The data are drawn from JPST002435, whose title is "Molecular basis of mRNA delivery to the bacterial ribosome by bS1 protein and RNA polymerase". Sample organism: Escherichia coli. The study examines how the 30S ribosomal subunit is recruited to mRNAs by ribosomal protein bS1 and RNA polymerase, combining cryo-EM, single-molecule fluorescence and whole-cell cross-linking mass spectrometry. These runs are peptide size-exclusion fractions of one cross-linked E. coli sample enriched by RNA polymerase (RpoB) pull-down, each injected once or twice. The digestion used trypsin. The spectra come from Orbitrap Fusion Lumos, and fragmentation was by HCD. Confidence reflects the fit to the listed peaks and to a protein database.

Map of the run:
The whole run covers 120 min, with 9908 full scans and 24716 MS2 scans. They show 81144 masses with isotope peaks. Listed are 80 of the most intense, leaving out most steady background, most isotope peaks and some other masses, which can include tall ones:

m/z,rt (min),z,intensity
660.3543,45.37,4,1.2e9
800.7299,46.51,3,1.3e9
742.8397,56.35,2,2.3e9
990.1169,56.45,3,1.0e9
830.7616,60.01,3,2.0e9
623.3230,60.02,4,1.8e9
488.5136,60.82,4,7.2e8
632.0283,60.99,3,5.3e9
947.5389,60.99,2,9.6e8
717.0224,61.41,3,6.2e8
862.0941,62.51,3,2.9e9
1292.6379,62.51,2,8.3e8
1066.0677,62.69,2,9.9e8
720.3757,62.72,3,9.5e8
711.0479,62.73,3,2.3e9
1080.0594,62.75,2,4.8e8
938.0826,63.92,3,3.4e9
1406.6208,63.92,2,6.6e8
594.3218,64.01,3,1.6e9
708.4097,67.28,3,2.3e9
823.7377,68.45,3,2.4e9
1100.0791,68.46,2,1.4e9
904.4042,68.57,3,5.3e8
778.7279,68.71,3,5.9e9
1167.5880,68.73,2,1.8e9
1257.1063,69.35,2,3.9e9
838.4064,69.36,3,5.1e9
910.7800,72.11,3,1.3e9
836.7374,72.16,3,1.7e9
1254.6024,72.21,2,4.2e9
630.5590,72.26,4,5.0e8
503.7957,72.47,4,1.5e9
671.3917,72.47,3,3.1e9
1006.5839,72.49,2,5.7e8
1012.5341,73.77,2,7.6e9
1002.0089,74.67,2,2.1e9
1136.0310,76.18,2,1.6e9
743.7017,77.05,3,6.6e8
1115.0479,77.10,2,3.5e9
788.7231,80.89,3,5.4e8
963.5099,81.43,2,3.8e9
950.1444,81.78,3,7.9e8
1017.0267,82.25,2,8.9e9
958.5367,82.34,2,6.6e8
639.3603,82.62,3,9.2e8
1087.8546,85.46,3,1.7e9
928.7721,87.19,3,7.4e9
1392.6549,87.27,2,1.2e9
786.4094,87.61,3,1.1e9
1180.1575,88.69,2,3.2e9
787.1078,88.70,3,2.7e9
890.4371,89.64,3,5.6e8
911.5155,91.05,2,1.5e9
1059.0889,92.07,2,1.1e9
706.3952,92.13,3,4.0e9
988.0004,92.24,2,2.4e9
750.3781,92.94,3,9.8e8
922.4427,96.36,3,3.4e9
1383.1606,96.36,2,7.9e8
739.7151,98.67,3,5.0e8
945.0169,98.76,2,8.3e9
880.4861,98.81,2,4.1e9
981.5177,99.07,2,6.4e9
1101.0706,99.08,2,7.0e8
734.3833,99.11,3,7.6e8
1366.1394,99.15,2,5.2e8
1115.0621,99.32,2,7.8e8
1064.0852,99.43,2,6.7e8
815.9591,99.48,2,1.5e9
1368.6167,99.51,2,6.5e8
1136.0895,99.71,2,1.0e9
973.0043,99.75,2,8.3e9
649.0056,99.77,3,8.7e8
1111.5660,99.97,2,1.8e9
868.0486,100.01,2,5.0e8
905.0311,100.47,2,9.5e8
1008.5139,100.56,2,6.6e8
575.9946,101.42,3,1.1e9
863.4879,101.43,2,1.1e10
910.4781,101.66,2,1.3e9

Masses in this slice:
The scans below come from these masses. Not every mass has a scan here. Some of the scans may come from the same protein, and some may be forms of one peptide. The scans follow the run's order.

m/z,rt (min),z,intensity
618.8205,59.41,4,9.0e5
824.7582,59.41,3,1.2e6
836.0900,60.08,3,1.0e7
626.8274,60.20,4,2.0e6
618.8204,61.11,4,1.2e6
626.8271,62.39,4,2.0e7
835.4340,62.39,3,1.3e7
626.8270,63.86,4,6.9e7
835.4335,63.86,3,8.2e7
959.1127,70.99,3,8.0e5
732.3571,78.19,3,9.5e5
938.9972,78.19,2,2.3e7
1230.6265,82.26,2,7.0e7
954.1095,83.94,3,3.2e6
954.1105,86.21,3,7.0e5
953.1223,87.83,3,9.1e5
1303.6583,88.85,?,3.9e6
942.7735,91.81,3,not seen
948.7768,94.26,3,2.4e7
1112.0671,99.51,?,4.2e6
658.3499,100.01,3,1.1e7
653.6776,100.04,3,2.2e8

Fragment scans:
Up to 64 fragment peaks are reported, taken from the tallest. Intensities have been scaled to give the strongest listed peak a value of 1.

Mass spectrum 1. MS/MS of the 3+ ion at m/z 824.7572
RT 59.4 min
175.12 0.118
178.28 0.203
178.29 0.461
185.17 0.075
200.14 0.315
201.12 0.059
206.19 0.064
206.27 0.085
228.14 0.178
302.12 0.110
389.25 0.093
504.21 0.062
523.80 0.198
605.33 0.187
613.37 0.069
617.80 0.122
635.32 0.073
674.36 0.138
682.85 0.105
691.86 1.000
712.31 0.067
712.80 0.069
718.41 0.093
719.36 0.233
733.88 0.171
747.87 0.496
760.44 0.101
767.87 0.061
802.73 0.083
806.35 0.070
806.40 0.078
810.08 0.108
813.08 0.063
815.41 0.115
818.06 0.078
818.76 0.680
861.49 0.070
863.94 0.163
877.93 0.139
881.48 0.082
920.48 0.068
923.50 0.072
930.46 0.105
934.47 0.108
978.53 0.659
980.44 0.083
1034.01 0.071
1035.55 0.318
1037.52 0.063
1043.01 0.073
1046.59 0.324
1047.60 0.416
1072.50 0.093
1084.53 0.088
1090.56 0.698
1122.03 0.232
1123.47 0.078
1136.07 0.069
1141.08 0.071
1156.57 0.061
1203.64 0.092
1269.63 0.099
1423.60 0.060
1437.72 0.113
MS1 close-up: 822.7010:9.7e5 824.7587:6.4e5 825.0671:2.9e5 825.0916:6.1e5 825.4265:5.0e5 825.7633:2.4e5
Marked peaks: y1 = 175.12, internal IS = 201.12, y3 = 389.25, y5 = 605.33, b5 = 613.37, y11^2+ = 635.32, y12-18^2+ = 682.85, y12^2+ = 691.86, y6 = 718.41, b12^2+ = 719.36, b13^2+ = 747.87, b6 = 760.44, y14^2+ = 806.40, prec-18^3+ = 818.76, b7 = 861.49, b15^2+ = 877.93, y7 = 881.48, y16^2+ = 930.46, b16^2+ = 934.47, y8 = 978.53, b18-17^2+ = 1034.01, y9 = 1035.55, y18^2+ = 1037.52, b19-17^2+ = 1084.53, b9 = 1090.56, b10 = 1203.64, y11 = 1269.63, b12 = 1437.72
Proposed sequence: RIETLFTNDLD[Dehydrated]HGPYISETLR
Confidence: 90%

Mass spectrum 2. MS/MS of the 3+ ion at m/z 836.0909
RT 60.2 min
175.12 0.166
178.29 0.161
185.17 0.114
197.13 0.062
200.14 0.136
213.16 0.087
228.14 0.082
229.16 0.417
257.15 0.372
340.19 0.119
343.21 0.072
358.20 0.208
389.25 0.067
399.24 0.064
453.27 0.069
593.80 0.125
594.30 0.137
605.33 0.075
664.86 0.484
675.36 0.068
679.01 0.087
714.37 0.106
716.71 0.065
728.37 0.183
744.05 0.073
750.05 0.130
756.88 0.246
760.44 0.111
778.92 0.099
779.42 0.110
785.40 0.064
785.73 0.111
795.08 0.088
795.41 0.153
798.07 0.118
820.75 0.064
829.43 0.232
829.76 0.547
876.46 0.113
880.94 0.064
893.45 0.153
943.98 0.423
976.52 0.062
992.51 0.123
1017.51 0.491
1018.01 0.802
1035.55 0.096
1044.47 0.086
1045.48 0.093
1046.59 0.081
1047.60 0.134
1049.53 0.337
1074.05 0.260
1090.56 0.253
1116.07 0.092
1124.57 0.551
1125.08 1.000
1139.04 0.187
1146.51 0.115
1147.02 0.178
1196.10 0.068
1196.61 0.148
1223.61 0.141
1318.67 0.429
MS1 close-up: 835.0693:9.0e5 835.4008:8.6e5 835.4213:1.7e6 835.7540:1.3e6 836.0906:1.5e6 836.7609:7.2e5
Marked peaks: y1 = 175.12, y3 = 389.25, b3 = 399.24, y5 = 605.33, b12^2+ = 728.37, b13^2+ = 756.88, b6 = 760.44, y8-18 = 976.52, b9 = 1090.56, b11 = 1318.67
Proposed sequence: RIETLFTNDLDHGP[Oxidation]YISETLR
Confidence: 35%

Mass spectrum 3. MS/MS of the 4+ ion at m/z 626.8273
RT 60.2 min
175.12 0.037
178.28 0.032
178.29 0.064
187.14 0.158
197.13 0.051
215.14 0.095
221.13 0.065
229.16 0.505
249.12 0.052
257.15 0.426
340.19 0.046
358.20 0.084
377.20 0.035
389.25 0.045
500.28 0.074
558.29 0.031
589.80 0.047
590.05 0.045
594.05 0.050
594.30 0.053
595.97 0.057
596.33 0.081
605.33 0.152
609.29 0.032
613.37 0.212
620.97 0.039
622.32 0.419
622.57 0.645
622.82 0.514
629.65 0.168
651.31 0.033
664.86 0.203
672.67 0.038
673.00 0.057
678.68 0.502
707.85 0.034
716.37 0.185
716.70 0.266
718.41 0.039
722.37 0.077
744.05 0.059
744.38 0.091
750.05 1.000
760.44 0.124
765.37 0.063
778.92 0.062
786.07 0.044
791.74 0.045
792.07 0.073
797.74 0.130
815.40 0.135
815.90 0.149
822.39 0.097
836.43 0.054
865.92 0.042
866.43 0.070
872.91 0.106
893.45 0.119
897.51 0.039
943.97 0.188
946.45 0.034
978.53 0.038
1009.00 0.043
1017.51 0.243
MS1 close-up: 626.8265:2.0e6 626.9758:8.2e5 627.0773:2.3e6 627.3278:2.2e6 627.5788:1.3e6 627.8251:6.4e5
Marked peaks: none
Proposed sequence: no reliable match

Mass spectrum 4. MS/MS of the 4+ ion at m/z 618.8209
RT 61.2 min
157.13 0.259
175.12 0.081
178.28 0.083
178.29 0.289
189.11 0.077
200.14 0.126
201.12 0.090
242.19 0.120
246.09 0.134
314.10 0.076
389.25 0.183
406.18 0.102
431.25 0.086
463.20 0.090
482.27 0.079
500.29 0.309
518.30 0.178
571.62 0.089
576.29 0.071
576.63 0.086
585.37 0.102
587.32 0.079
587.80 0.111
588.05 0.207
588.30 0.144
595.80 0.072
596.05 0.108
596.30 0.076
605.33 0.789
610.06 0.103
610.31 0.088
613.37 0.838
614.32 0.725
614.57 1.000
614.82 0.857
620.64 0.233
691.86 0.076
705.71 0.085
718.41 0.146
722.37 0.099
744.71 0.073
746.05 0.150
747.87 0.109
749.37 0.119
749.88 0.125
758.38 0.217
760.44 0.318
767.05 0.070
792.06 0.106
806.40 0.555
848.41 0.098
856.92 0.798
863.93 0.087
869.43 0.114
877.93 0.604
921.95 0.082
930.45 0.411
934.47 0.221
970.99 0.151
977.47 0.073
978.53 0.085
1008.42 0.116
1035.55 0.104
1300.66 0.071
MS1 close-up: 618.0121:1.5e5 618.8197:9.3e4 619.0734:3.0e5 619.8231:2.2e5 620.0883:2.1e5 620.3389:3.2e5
Same neutral mass as scan 1, in a different charge state, but 2 min later. The peaks in common include that scan's y3, y5, y6, y8, y9, y12^2+, y14^2+ and y16^2+.
Marked peaks: y1 = 175.12, internal IS = 201.12, y3 = 389.25, b7^2+ = 431.25, b4-18 = 482.27, b4 = 500.29, y4 = 518.30, y15^3+ = 571.62, a5 = 585.37, y5-18 = 587.32, y5-17 = 588.30, y5 = 605.33, b5 = 613.37, prec-18^4+ = 614.32, prec-17^4+ = 614.57, prec-17^4+ isotope = 614.82, y16^3+ = 620.64, y12^2+ = 691.86, y6 = 718.41, b13^2+ = 747.87, y13^2+ = 749.37, y13^2+ isotope = 749.88, b6 = 760.44, y14^2+ = 806.40, y15-17^2+ = 848.41, y15^2+ = 856.92, b15-17^2+ = 869.43, b15^2+ = 877.93, y16-17^2+ = 921.95, y16^2+ = 930.45, b16^2+ = 934.47, y8 = 978.53, y9 = 1035.55, b11 = 1300.66
Proposed sequence: RIETLFTNDLD[Dehydrated]HGPYISETLR
Confidence: 80%
Runners-up: RIETLFTND[Dehydrated]LDHGPYISETLR, 10%
These differ only in where the modification sits.

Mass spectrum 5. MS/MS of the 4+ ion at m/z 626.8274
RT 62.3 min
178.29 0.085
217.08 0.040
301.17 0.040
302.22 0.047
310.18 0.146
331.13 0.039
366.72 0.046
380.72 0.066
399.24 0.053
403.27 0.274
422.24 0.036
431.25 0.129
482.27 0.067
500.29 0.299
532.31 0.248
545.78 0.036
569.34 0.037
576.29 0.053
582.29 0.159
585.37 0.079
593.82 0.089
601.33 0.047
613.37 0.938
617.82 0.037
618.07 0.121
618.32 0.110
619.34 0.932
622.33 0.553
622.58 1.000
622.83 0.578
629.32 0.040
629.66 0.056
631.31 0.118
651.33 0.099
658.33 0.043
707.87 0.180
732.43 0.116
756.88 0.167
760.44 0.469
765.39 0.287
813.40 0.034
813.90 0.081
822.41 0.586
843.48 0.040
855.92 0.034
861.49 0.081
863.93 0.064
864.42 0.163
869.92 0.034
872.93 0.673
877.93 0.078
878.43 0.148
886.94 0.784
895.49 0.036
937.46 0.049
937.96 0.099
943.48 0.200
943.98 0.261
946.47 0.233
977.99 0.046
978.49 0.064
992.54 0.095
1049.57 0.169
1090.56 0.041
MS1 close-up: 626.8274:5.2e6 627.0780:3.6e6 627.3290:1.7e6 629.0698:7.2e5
Against scan 1, this peptide measures about 32.03 Da heavier. Shared peaks include scan 1's b5, b6, b7 and b9. Moved by the same mass, divided by the ion's charge: scan 1's y11^2+ to 651.33, y12^2+ to 707.87, y14^2+ to 822.41, y16^2+ to 946.47.
Marked peaks: internal SE = 217.08, y5-18^2+ = 301.17, y2 = 302.22, y5^2+ = 310.18, internal TND = 331.13, y6^2+ = 366.72, b6^2+ = 380.72, b3 = 399.24, y3 = 403.27, b7-18^2+ = 422.24, b7^2+ = 431.25, b4-18 = 482.27, b4 = 500.29, y4 = 532.31, b9^2+ = 545.78, y15^3+ = 582.29, a5 = 585.37, y10^2+ = 593.82, y5-18 = 601.33, b5 = 613.37, y5 = 619.34, prec-18^4+ = 622.33, prec-17^4+ = 622.58, prec-17^4+ isotope = 622.83, b16^3+ = 629.32, b16^3+ isotope = 629.66, y16^3+ = 631.31, y11^2+ = 651.33, b17^3+ = 658.33, y12^2+ = 707.87, y6 = 732.43, b13^2+ = 756.88, b6 = 760.44, y13^2+ = 765.39, y14-18^2+ = 813.40, y14-17^2+ = 813.90, y14^2+ = 822.41, b7-18 = 843.48, b7 = 861.49, y15-18^2+ = 863.93, y15-17^2+ = 864.42, y15^2+ = 872.93, b15-18^2+ = 877.93, b15-17^2+ = 878.43, b15^2+ = 886.94, y7 = 895.49, y16-18^2+ = 937.46, y16-17^2+ = 937.96, b16^2+ = 943.48, b16^2+ isotope = 943.98, y16^2+ = 946.47, b17-18^2+ = 977.99, b17-17^2+ = 978.49, y8 = 992.54, y9 = 1049.57, b9 = 1090.56
Proposed sequence: RIETLFTNDLDHGPYISETLR[Methyl]
Confidence: 85%

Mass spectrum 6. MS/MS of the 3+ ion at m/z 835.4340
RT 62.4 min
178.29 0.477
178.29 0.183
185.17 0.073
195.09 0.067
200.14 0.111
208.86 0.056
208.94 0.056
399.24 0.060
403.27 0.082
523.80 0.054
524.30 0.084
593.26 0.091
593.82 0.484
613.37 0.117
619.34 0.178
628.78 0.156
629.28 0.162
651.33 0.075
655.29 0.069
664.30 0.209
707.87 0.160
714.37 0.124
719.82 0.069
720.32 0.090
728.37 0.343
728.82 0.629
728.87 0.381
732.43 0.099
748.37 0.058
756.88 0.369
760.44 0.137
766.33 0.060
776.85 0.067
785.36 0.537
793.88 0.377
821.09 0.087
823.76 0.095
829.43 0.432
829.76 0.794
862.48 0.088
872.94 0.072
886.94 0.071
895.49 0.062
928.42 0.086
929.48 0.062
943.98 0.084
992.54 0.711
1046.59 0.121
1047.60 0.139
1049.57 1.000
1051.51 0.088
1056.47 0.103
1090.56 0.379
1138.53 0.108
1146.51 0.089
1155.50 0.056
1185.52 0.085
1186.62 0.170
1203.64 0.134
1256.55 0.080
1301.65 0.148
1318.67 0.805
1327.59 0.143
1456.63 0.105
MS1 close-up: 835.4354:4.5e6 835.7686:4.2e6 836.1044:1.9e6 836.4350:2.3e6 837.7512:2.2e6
Marked peaks: internal HG = 195.09, b3 = 399.24, y3 = 403.27, y10^2+ = 593.82, b5 = 613.37, y5 = 619.34, y11^2+ = 651.33, y12^2+ = 707.87, b12^2+ = 728.37, b12^2+ isotope = 728.87, y6 = 732.43, b13^2+ = 756.88, b6 = 760.44, prec-18^3+ = 829.43, prec-17^3+ = 829.76, y15^2+ = 872.94, b15^2+ = 886.94, y7 = 895.49, y8 = 992.54, y9 = 1049.57, b18^2+ = 1051.51, b9 = 1090.56, y10 = 1186.62, b10 = 1203.64, y11 = 1301.65, b11 = 1318.67
Proposed sequence: RIETLFTNDLDHGPYISETLR[Methyl]
Confidence: 50%
Runners-up: RIETLFTNDLDHGPYISE[Methyl]TLR, 35%
These differ only in where the modification sits.

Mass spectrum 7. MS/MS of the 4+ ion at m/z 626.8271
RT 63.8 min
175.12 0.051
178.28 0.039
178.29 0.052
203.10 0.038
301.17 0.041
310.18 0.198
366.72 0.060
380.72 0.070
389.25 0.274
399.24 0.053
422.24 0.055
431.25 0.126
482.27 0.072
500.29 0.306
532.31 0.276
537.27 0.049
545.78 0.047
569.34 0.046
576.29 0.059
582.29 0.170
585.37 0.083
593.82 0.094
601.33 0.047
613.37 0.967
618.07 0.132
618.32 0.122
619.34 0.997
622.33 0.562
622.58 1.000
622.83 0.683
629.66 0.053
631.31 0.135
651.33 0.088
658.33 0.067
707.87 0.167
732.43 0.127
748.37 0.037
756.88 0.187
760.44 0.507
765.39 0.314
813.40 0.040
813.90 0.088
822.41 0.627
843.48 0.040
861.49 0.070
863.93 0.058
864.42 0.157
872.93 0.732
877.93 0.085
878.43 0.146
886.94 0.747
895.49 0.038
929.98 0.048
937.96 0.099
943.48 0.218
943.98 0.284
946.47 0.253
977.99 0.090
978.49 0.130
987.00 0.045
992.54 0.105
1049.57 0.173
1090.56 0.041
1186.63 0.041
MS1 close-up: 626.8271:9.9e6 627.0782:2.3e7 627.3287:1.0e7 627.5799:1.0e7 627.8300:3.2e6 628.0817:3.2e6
The same precursor as scan 5. A modification may sit on another residue here, which would move the fragments between the two sites. Shared peaks include scan 5's y11^2+, y12^2+, y13^2+, y14^2+, y15^2+, y15^3+, y16^2+ and y16^3+.
Marked peaks: y1 = 175.12, y5-18^2+ = 301.17, y5^2+ = 310.18, y6^2+ = 366.72, b6^2+ = 380.72, y3 = 389.25, b3 = 399.24, b7-18^2+ = 422.24, b7^2+ = 431.25, b4-18 = 482.27, b4 = 500.29, y4 = 532.31, b14^3+ = 537.27, b9^2+ = 545.78, y15^3+ = 582.29, a5 = 585.37, y10^2+ = 593.82, y5-18 = 601.33, b5 = 613.37, y5 = 619.34, prec-18^4+ = 622.33, prec-17^4+ = 622.58, prec-17^4+ isotope = 622.83, y16^3+ = 631.31, y11^2+ = 651.33, b17^3+ = 658.33, y12^2+ = 707.87, y6 = 732.43, b13-17^2+ = 748.37, b13^2+ = 756.88, b6 = 760.44, y13^2+ = 765.39, y14-18^2+ = 813.40, y14-17^2+ = 813.90, y14^2+ = 822.41, b7-18 = 843.48, b7 = 861.49, y15-18^2+ = 863.93, y15-17^2+ = 864.42, y15^2+ = 872.93, b15-18^2+ = 877.93, b15-17^2+ = 878.43, b15^2+ = 886.94, y7 = 895.49, y16-17^2+ = 937.96, b16^2+ = 943.48, b16^2+ isotope = 943.98, y16^2+ = 946.47, b17-18^2+ = 977.99, b17-17^2+ = 978.49, b17^2+ = 987.00, y8 = 992.54, y9 = 1049.57, b9 = 1090.56, y10 = 1186.63
Proposed sequence: RIETLFTNDLDHGPYISE[Methyl]TLR
Confidence: 90%

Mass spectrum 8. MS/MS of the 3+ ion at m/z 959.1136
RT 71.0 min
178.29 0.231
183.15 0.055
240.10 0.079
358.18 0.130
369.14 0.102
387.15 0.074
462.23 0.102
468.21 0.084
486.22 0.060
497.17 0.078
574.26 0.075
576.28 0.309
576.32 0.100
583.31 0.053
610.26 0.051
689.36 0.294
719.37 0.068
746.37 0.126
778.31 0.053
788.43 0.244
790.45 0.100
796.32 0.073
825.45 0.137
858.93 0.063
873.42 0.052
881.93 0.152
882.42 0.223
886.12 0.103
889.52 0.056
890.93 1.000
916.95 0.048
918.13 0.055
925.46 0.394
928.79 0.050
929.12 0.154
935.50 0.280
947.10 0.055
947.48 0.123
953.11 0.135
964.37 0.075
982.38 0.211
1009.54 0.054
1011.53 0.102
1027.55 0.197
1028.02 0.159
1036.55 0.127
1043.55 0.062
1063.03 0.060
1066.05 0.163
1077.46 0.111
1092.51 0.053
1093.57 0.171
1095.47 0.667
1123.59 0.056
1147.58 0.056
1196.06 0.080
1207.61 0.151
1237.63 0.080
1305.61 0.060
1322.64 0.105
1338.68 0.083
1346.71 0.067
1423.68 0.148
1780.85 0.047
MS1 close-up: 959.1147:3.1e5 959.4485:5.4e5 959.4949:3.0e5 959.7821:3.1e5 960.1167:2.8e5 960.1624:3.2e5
Marked peaks: b2-18 = 240.10, internal PLM[Oxidation] = 358.18, b3-18 = 369.14, b3 = 387.15, y4 = 462.23, b4-18 = 468.21, b4 = 486.22, internal YM[Oxidation]GE = 497.17, internal PLM[Oxidation]TD = 574.26, y5 = 576.28, y6 = 689.36, b6-18 = 778.31, y7 = 788.43, b6 = 796.32, y16-64^2+ = 858.93, y16-18^2+ = 881.93, y16-17^2+ = 882.42, y16^2+ = 890.93, y8 = 935.50, y17^2+ = 947.48, prec-18^3+ = 953.11, b8-18 = 964.37, b8 = 982.38, y9 = 1036.55, b9-18 = 1077.46, y10 = 1093.57, b9 = 1095.47, y11 = 1207.61, b11 = 1305.61, y12 = 1322.64, y13 = 1423.68, y16 = 1780.85
Proposed sequence: EQEVYM[Oxidation]GEIPLM[Oxidation]TDNGTFVINGTER
Confidence: 99%
Probable second peptide in the scan: TTPPSVYPLAPGSAAQTNSM[Oxidation]VTLGC[Carbamidomethyl]LVK (3+), giving y5 = 576.32, b6 = 583.31, b7 = 746.37, y7 = 790.45, y8 = 889.52, b10 = 1027.55, y10 = 1123.59, y11 = 1237.63, y12 = 1338.68

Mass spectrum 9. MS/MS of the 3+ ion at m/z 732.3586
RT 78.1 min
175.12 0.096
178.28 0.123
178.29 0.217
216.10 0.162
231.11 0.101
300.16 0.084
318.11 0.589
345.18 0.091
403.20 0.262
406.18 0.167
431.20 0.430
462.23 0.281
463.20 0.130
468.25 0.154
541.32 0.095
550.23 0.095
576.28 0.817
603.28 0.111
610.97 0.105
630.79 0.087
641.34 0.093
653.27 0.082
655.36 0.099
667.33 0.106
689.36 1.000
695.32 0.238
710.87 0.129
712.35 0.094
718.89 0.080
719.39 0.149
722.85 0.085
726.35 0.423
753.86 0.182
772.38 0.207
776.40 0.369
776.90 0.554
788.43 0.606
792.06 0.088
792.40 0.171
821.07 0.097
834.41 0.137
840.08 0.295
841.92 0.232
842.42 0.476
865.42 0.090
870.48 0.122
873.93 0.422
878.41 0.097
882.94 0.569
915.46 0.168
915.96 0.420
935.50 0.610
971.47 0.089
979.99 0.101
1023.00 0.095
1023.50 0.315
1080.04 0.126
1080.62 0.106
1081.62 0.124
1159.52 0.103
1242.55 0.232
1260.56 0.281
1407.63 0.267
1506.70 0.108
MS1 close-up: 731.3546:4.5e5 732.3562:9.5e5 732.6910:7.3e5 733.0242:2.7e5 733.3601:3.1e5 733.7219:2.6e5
Compared with scan 8, this peptide measures about 680.26 Da lighter. Recurring here: that scan's y4, y5, y6, y7 and y8.
Marked peaks: y1 = 175.12, internal GEI = 300.16, b3 = 318.11, y6^2+ = 345.18, a4 = 403.20, b4 = 431.20, y4 = 462.23, y8^2+ = 468.25, y5 = 576.28, b6 = 641.34, y6 = 689.36, y13^2+ = 712.35, prec-18^3+ = 726.35, b7 = 772.38, y7 = 788.43, y15^2+ = 834.41, y16-18^2+ = 873.93, y16^2+ = 882.94, y8 = 935.50, y19-18^2+ = 1023.50, b11 = 1159.52, b12-18 = 1242.55, b12 = 1260.56, b13 = 1407.63, b14 = 1506.70
Proposed sequence: MGEIPLMTDNGTFVINGTER
Confidence: 99%

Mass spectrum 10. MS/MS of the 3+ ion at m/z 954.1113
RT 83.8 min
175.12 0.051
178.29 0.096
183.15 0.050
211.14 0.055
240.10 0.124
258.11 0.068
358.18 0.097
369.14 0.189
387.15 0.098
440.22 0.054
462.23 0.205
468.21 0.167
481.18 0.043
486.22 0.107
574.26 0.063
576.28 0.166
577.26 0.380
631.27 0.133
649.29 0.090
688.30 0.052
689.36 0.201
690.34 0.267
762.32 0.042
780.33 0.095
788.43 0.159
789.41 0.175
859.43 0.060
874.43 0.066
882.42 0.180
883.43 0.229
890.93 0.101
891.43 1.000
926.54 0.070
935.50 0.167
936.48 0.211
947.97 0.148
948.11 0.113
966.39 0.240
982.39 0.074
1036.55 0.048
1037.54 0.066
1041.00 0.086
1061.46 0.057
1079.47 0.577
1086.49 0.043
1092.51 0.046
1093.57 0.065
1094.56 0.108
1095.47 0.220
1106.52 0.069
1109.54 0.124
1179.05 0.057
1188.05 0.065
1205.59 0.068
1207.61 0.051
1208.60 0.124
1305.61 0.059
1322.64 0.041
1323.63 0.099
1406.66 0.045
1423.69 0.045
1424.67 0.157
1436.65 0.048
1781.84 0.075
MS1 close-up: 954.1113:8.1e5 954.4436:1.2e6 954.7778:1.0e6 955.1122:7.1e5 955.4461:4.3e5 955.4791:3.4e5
Relative to scan 8, this peptide measures about 15.01 Da lighter. Shared peaks include that scan's b4, y4, y5, y6, y7, y8, y9 and y10.
Marked peaks: y1 = 175.12, internal IP-28 = 183.15, internal IP = 211.14, b2-18 = 240.10, b2 = 258.11, internal PLM[Oxidation] = 358.18, b3-18 = 369.14, b3 = 387.15, y4 = 462.23, b4-18 = 468.21, internal YMGE = 481.18, b4 = 486.22, internal PLM[Oxidation]TD = 574.26, y5 = 576.28, b5-18 = 631.27, b5 = 649.29, y6 = 689.36, b6-18 = 762.32, b6 = 780.33, y7 = 788.43, y16-64^2+ = 859.43, y16-18^2+ = 882.42, y16^2+ = 891.43, y8 = 935.50, y17^2+ = 947.97, prec-18^3+ = 948.11, b8 = 966.39, y9 = 1036.55, y19^2+ = 1041.00, b9-18 = 1061.46, b9 = 1079.47, y10 = 1093.57, y20^2+ = 1106.52, y21-18^2+ = 1179.05, y21^2+ = 1188.05, y11 = 1208.60, y12-18 = 1305.61, y12 = 1323.63, y13-18 = 1406.66, y13 = 1424.67, b12 = 1436.65, y16 = 1781.84
Proposed sequence: EQEVYMGEIPLM[Oxidation]TDN[Deamidated]GTFVINGTER
Confidence: 65%
Runners-up: EQEVYMGEIPLM[Oxidation]TDNGTFVIN[Deamidated]GTER, 30%
These differ only in where the modification sits.

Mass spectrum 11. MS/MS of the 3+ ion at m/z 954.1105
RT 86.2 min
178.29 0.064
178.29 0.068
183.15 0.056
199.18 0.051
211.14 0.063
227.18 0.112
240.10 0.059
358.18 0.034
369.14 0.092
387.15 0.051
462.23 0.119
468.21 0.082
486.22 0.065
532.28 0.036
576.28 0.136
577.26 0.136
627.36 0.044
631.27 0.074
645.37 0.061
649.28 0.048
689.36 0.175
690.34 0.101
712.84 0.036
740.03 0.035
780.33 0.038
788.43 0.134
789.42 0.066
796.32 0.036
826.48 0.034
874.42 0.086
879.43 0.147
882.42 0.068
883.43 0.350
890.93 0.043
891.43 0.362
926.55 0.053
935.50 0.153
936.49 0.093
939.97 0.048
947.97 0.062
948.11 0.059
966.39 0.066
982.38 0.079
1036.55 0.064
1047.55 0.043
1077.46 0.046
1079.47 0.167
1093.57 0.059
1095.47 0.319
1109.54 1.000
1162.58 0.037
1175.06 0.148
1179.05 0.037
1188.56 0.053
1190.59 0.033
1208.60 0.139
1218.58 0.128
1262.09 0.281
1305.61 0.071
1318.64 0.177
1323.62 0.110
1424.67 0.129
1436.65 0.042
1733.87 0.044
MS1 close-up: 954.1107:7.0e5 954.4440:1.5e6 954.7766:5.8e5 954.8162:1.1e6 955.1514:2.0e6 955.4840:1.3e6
Relative to scan 8, this peptide measures about 15.01 Da lighter. The peaks in common include scan 8's b11, y4, y5, y6, y7, y8, y9 and y10. Moved by the same mass, divided by the ion's charge: scan 8's y16^2+ to 883.43, y17^2+ to 939.97.
Marked peaks: internal IP-28 = 183.15, internal IP = 211.14, b2-18 = 240.10, b3-18 = 369.14, b3 = 387.15, y4 = 462.23, b4-18 = 468.21, b4 = 486.22, y5 = 576.28, b5-18 = 631.27, b5 = 649.28, y6 = 689.36, y13^2+ = 712.84, y7 = 788.43, b6 = 796.32, y16-18^2+ = 874.42, y16^2+ = 883.43, y8 = 935.50, y17^2+ = 939.97, prec-18^3+ = 948.11, b8 = 982.38, y9 = 1036.55, b9-18 = 1077.46, y10 = 1093.57, b9 = 1095.47, y21-18^2+ = 1179.05, y11-18 = 1190.59, y11 = 1208.60, b11 = 1305.61, y12 = 1323.62, y13 = 1424.67, b12 = 1436.65
Proposed sequence: EQEVYM[Oxidation]GEIPLMTDN[Deamidated]GTFVINGTER
Confidence: 98%

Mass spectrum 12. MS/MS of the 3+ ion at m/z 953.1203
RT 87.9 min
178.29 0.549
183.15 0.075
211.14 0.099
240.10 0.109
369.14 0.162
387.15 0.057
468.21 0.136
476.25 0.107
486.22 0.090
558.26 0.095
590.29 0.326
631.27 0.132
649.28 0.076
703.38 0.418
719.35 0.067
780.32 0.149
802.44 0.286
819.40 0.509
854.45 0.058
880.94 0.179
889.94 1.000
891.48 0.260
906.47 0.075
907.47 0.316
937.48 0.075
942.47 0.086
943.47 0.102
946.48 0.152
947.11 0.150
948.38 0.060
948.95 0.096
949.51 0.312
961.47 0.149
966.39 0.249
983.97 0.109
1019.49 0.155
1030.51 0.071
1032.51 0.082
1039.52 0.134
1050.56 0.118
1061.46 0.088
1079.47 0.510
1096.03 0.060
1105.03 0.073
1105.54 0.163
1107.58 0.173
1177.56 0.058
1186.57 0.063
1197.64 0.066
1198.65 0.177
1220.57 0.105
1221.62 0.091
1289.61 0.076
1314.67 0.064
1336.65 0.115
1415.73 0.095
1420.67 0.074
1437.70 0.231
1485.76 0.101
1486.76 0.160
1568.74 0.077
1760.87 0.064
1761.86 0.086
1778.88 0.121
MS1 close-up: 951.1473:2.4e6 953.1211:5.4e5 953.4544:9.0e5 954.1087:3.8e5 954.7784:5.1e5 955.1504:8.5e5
Compared with scan 11, this peptide measures about 2.97 Da lighter. Recurring here: that scan's b3, b4 and b5.
Marked peaks: internal IP-28 = 183.15, internal IP = 211.14, b2-18 = 240.10, b3-18 = 369.14, b3 = 387.15, b4-18 = 468.21, y4 = 476.25, b4 = 486.22, internal PLMTD = 558.26, y5 = 590.29, b5-18 = 631.27, b5 = 649.28, y6 = 703.38, y13^2+ = 719.35, b6 = 780.32, y7 = 802.44, y16-18^2+ = 880.94, y16^2+ = 889.94, y17-18^2+ = 937.48, y17^2+ = 946.48, prec-18^3+ = 947.11, b8-18 = 948.38, y8 = 949.51, b8 = 966.39, y19-18^2+ = 1030.51, y19^2+ = 1039.52, y9 = 1050.56, b9-18 = 1061.46, b9 = 1079.47, y20-18^2+ = 1096.03, y20^2+ = 1105.03, y20^2+ isotope = 1105.54, y10 = 1107.58, y21-18^2+ = 1177.56, y21^2+ = 1186.57, y11 = 1221.62, b11 = 1289.61, y12 = 1336.65, y13 = 1437.70, y14 = 1568.74, y16-18 = 1760.87, y16-17 = 1761.86, y16 = 1778.88
Proposed sequence: EQEVYMGEIPLMTDNGTFVINGTE[Methyl]R
Confidence: 80%

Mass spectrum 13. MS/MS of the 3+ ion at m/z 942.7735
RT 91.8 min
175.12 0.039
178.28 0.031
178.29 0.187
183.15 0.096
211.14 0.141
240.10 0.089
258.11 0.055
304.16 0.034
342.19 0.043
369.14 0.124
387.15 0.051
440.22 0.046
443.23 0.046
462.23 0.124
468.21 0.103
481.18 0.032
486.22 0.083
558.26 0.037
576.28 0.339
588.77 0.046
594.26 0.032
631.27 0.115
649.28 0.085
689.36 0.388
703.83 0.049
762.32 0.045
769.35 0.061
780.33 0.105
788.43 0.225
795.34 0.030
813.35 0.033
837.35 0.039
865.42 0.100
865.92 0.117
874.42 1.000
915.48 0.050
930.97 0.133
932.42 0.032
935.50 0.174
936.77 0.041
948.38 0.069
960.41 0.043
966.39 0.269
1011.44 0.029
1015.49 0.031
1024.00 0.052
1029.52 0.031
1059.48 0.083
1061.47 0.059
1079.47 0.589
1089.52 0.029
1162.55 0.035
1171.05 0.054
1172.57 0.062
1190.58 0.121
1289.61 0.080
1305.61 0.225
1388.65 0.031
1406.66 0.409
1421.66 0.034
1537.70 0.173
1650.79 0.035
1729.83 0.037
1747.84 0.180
Compared with scan 8, the neutral mass is about 49.02 Da lighter. Shared peaks include that scan's b3, b4, y4, y5, y6, y7 and y8.
Marked peaks: y1 = 175.12, internal IP-28 = 183.15, internal IP = 211.14, b2-18 = 240.10, b2 = 258.11, y2 = 304.16, internal PLM = 342.19, b3-18 = 369.14, b3 = 387.15, internal PLMT = 443.23, y4 = 462.23, b4-18 = 468.21, internal YMGE = 481.18, b4 = 486.22, y5-18 = 558.26, y5 = 576.28, b5-18 = 631.27, b5 = 649.28, y6 = 689.36, y13^2+ = 703.83, b6-18 = 762.32, y14^2+ = 769.35, b6 = 780.33, y7 = 788.43, b7 = 837.35, y16-18^2+ = 865.42, y16-17^2+ = 865.92, y16^2+ = 874.42, y17^2+ = 930.97, y8 = 935.50, prec-18^3+ = 936.77, b8-18 = 948.38, b8 = 966.39, y19-17^2+ = 1015.49, y19^2+ = 1024.00, b9-18 = 1061.47, b9 = 1079.47, y20^2+ = 1089.52, y21^2+ = 1171.05, y11-18 = 1172.57, y11 = 1190.58, b11 = 1289.61, y12 = 1305.61, y13-18 = 1388.65, y13 = 1406.66, y14 = 1537.70, y15 = 1650.79, y16-18 = 1729.83, y16 = 1747.84
Proposed sequence: EQEVYMGEIPLMTDN[Ammonia-loss]GTFVINGTER
Confidence: 70%

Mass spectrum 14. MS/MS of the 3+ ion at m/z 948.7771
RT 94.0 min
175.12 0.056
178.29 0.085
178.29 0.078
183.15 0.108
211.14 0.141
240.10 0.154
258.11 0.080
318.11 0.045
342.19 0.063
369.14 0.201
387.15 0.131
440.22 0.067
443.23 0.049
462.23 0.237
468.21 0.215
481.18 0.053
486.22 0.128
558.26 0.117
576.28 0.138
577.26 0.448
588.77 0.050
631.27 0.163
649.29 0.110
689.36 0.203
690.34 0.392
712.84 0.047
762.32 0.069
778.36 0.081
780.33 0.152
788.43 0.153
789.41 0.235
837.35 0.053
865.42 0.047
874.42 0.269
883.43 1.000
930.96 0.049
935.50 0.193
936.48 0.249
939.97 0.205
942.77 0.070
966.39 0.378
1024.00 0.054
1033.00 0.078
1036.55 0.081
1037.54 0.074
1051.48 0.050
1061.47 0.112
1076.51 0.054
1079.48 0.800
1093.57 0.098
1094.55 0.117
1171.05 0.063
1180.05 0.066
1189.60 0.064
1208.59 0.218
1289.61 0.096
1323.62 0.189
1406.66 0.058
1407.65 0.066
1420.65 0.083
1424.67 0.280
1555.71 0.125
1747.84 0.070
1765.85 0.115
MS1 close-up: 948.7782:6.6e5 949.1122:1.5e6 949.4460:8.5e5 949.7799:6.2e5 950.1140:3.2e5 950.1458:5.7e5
Relative to scan 11, this peptide measures about 16.00 Da lighter. Recurring here: that scan's b5, y4, y11, y12, y13, y13^2+, y16^2+ and y17^2+. Moved by the same mass: that scan's b6 to 780.33, b8 to 966.39, b9 to 1079.48, b11 to 1289.61, b12 to 1420.65.
Marked peaks: y1 = 175.12, internal IP-28 = 183.15, internal IP = 211.14, b2-18 = 240.10, b2 = 258.11, internal MGE = 318.11, internal PLM = 342.19, b3-18 = 369.14, b3 = 387.15, internal PLMT = 443.23, y4 = 462.23, b4-18 = 468.21, internal YMGE = 481.18, b4 = 486.22, internal PLMTD = 558.26, y5 = 577.26, b5-18 = 631.27, b5 = 649.29, y6 = 690.34, y13^2+ = 712.84, b6-18 = 762.32, y14^2+ = 778.36, b6 = 780.33, y7 = 789.41, b7 = 837.35, y16-18^2+ = 874.42, y16^2+ = 883.43, y17-18^2+ = 930.96, y8 = 936.48, y17^2+ = 939.97, prec-18^3+ = 942.77, b8 = 966.39, y19-18^2+ = 1024.00, y19^2+ = 1033.00, y9 = 1037.54, a9 = 1051.48, b9-18 = 1061.47, b9 = 1079.48, y10 = 1094.55, y21-18^2+ = 1171.05, y21^2+ = 1180.05, y11 = 1208.59, b11 = 1289.61, y12 = 1323.62, y13-18 = 1406.66, y13-17 = 1407.65, b12 = 1420.65, y13 = 1424.67, y14 = 1555.71, y16-18 = 1747.84, y16 = 1765.85
Proposed sequence: EQEVYMGEIPLMTDNGTFVIN[Deamidated]GTER
Confidence: 60%
Runners-up: EQEVYMGEIPLMTDN[Deamidated]GTFVINGTER, 35%
These differ only in where the modification sits.

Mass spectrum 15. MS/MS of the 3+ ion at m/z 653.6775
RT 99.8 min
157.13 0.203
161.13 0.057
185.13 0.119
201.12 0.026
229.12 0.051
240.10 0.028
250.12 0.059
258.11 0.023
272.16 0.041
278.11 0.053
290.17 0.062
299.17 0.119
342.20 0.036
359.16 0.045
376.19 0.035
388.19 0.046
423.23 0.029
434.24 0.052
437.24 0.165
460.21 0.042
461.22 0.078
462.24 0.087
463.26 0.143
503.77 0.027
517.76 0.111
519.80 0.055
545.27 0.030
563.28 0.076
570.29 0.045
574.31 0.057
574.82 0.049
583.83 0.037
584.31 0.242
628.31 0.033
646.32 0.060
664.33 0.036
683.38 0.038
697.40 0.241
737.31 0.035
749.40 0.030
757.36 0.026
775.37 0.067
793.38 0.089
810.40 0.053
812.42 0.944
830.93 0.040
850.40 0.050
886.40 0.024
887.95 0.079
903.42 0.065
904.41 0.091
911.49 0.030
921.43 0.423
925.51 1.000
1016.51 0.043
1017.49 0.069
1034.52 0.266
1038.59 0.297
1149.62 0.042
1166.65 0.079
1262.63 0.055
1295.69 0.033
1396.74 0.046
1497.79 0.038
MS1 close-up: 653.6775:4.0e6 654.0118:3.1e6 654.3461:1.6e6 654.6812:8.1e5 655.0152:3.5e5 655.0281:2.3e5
Marked peaks: a2 = 157.13, b2 = 185.13, internal LD-28 = 201.12, internal LD = 229.12, internal EQ-18 = 240.10, internal NY-28 = 250.12, internal EQ = 258.11, y2-18 = 272.16, internal NY = 278.11, y2 = 290.17, b3 = 299.17, internal ILD = 342.20, internal TEQ = 359.16, internal DLF = 376.19, a4 = 434.24, y3 = 437.24, internal TTEQ = 460.21, b4 = 462.24, y7^2+ = 463.26, y8^2+ = 519.80, b5-18 = 545.27, b5 = 563.28, y9-18^2+ = 574.82, y9^2+ = 583.83, y4 = 584.31, b6-18 = 646.32, b6 = 664.33, y5 = 697.40, y12^2+ = 749.40, b7-18 = 775.37, b7 = 793.38, y6 = 812.42, y13^2+ = 830.93, y14^2+ = 887.95, b8-18 = 903.42, b8-17 = 904.41, b8 = 921.43, y7 = 925.51, b9-18 = 1016.51, b9-17 = 1017.49, b9 = 1034.52, y8 = 1038.59, y9-17 = 1149.62, y9 = 1166.65, b11 = 1262.63, y10 = 1295.69, y11 = 1396.74, y12 = 1497.79
Proposed sequence: ALNYTTEQILDLFFE[Methyl]K
Confidence: 70%
Runners-up: ALNYTTEQILDLFFEK[Methyl], 20%
These differ only in where the modification sits.

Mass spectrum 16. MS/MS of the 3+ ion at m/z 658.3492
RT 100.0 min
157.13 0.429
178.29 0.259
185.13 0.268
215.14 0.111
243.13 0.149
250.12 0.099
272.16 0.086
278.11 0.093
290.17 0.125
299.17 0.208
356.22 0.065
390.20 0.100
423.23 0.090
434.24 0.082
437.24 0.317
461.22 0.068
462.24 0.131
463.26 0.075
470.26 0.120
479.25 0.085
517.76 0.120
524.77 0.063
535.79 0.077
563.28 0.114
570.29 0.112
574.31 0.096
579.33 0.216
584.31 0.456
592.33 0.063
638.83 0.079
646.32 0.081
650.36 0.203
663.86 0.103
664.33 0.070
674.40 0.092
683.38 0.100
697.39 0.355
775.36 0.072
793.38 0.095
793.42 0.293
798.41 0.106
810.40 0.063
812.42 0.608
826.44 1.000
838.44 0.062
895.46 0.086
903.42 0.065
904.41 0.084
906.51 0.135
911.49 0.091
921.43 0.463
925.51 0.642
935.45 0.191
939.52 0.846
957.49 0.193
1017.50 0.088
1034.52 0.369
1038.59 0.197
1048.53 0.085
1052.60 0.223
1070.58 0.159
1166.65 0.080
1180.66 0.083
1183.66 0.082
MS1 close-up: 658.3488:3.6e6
Marked peaks: none
Proposed sequence: unidentified

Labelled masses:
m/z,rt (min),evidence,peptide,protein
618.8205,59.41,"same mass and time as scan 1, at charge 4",RIETLFTNDLD[Dehydrated]HGPYISETLR,rpoB
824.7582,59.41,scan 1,RIETLFTNDLD[Dehydrated]HGPYISETLR,rpoB
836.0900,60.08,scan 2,RIETLFTNDLDHGP[Oxidation]YISETLR (only a guess),"rpoB, if the peptide is right"
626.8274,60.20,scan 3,unassigned,-
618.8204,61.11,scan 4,RIETLFTNDLD[Dehydrated]HGPYISETLR (site uncertain),rpoB
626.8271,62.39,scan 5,RIETLFTNDLDHGPYISETLR[Methyl],rpoB
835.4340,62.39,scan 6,RIETLFTNDLDHGPYISETLR[Methyl] (site uncertain),rpoB
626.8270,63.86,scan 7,RIETLFTNDLDHGPYISE[Methyl]TLR,rpoB
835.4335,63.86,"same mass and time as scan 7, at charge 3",RIETLFTNDLDHGPYISE[Methyl]TLR,rpoB
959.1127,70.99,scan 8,EQEVYM[Oxidation]GEIPLM[Oxidation]TDNGTFVINGTER,rpoB
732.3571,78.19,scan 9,MGEIPLMTDNGTFVINGTER,rpoB
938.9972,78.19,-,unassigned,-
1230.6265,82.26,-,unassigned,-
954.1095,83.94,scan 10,EQEVYMGEIPLM[Oxidation]TDN[Deamidated]GTFVINGTER (site uncertain),rpoB
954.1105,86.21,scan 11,EQEVYM[Oxidation]GEIPLMTDN[Deamidated]GTFVINGTER,rpoB
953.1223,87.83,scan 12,EQEVYMGEIPLMTDNGTFVINGTE[Methyl]R (uncertain),"rpoB, if the peptide is right"
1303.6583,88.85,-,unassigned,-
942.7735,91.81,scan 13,EQEVYMGEIPLMTDN[Ammonia-loss]GTFVINGTER (uncertain),"rpoB, if the peptide is right"
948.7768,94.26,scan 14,EQEVYMGEIPLMTDNGTFVIN[Deamidated]GTER (site uncertain),rpoB
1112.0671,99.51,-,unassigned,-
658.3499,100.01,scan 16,unassigned,-
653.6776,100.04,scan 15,ALNYTTEQILDLFFE[Methyl]K (site uncertain),rpoB

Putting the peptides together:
- Scans 1, 4, 5, 6, 7, 8, 9, 10, 11, 14 and 15: 4 peptides of DNA-directed RNA polymerase subunit beta (rpoB, P0A8V4). These scans cover residues 119-143, 212-227 and 332-352 of its 1342 residues. Scans 2, 12 and 13 may belong here too.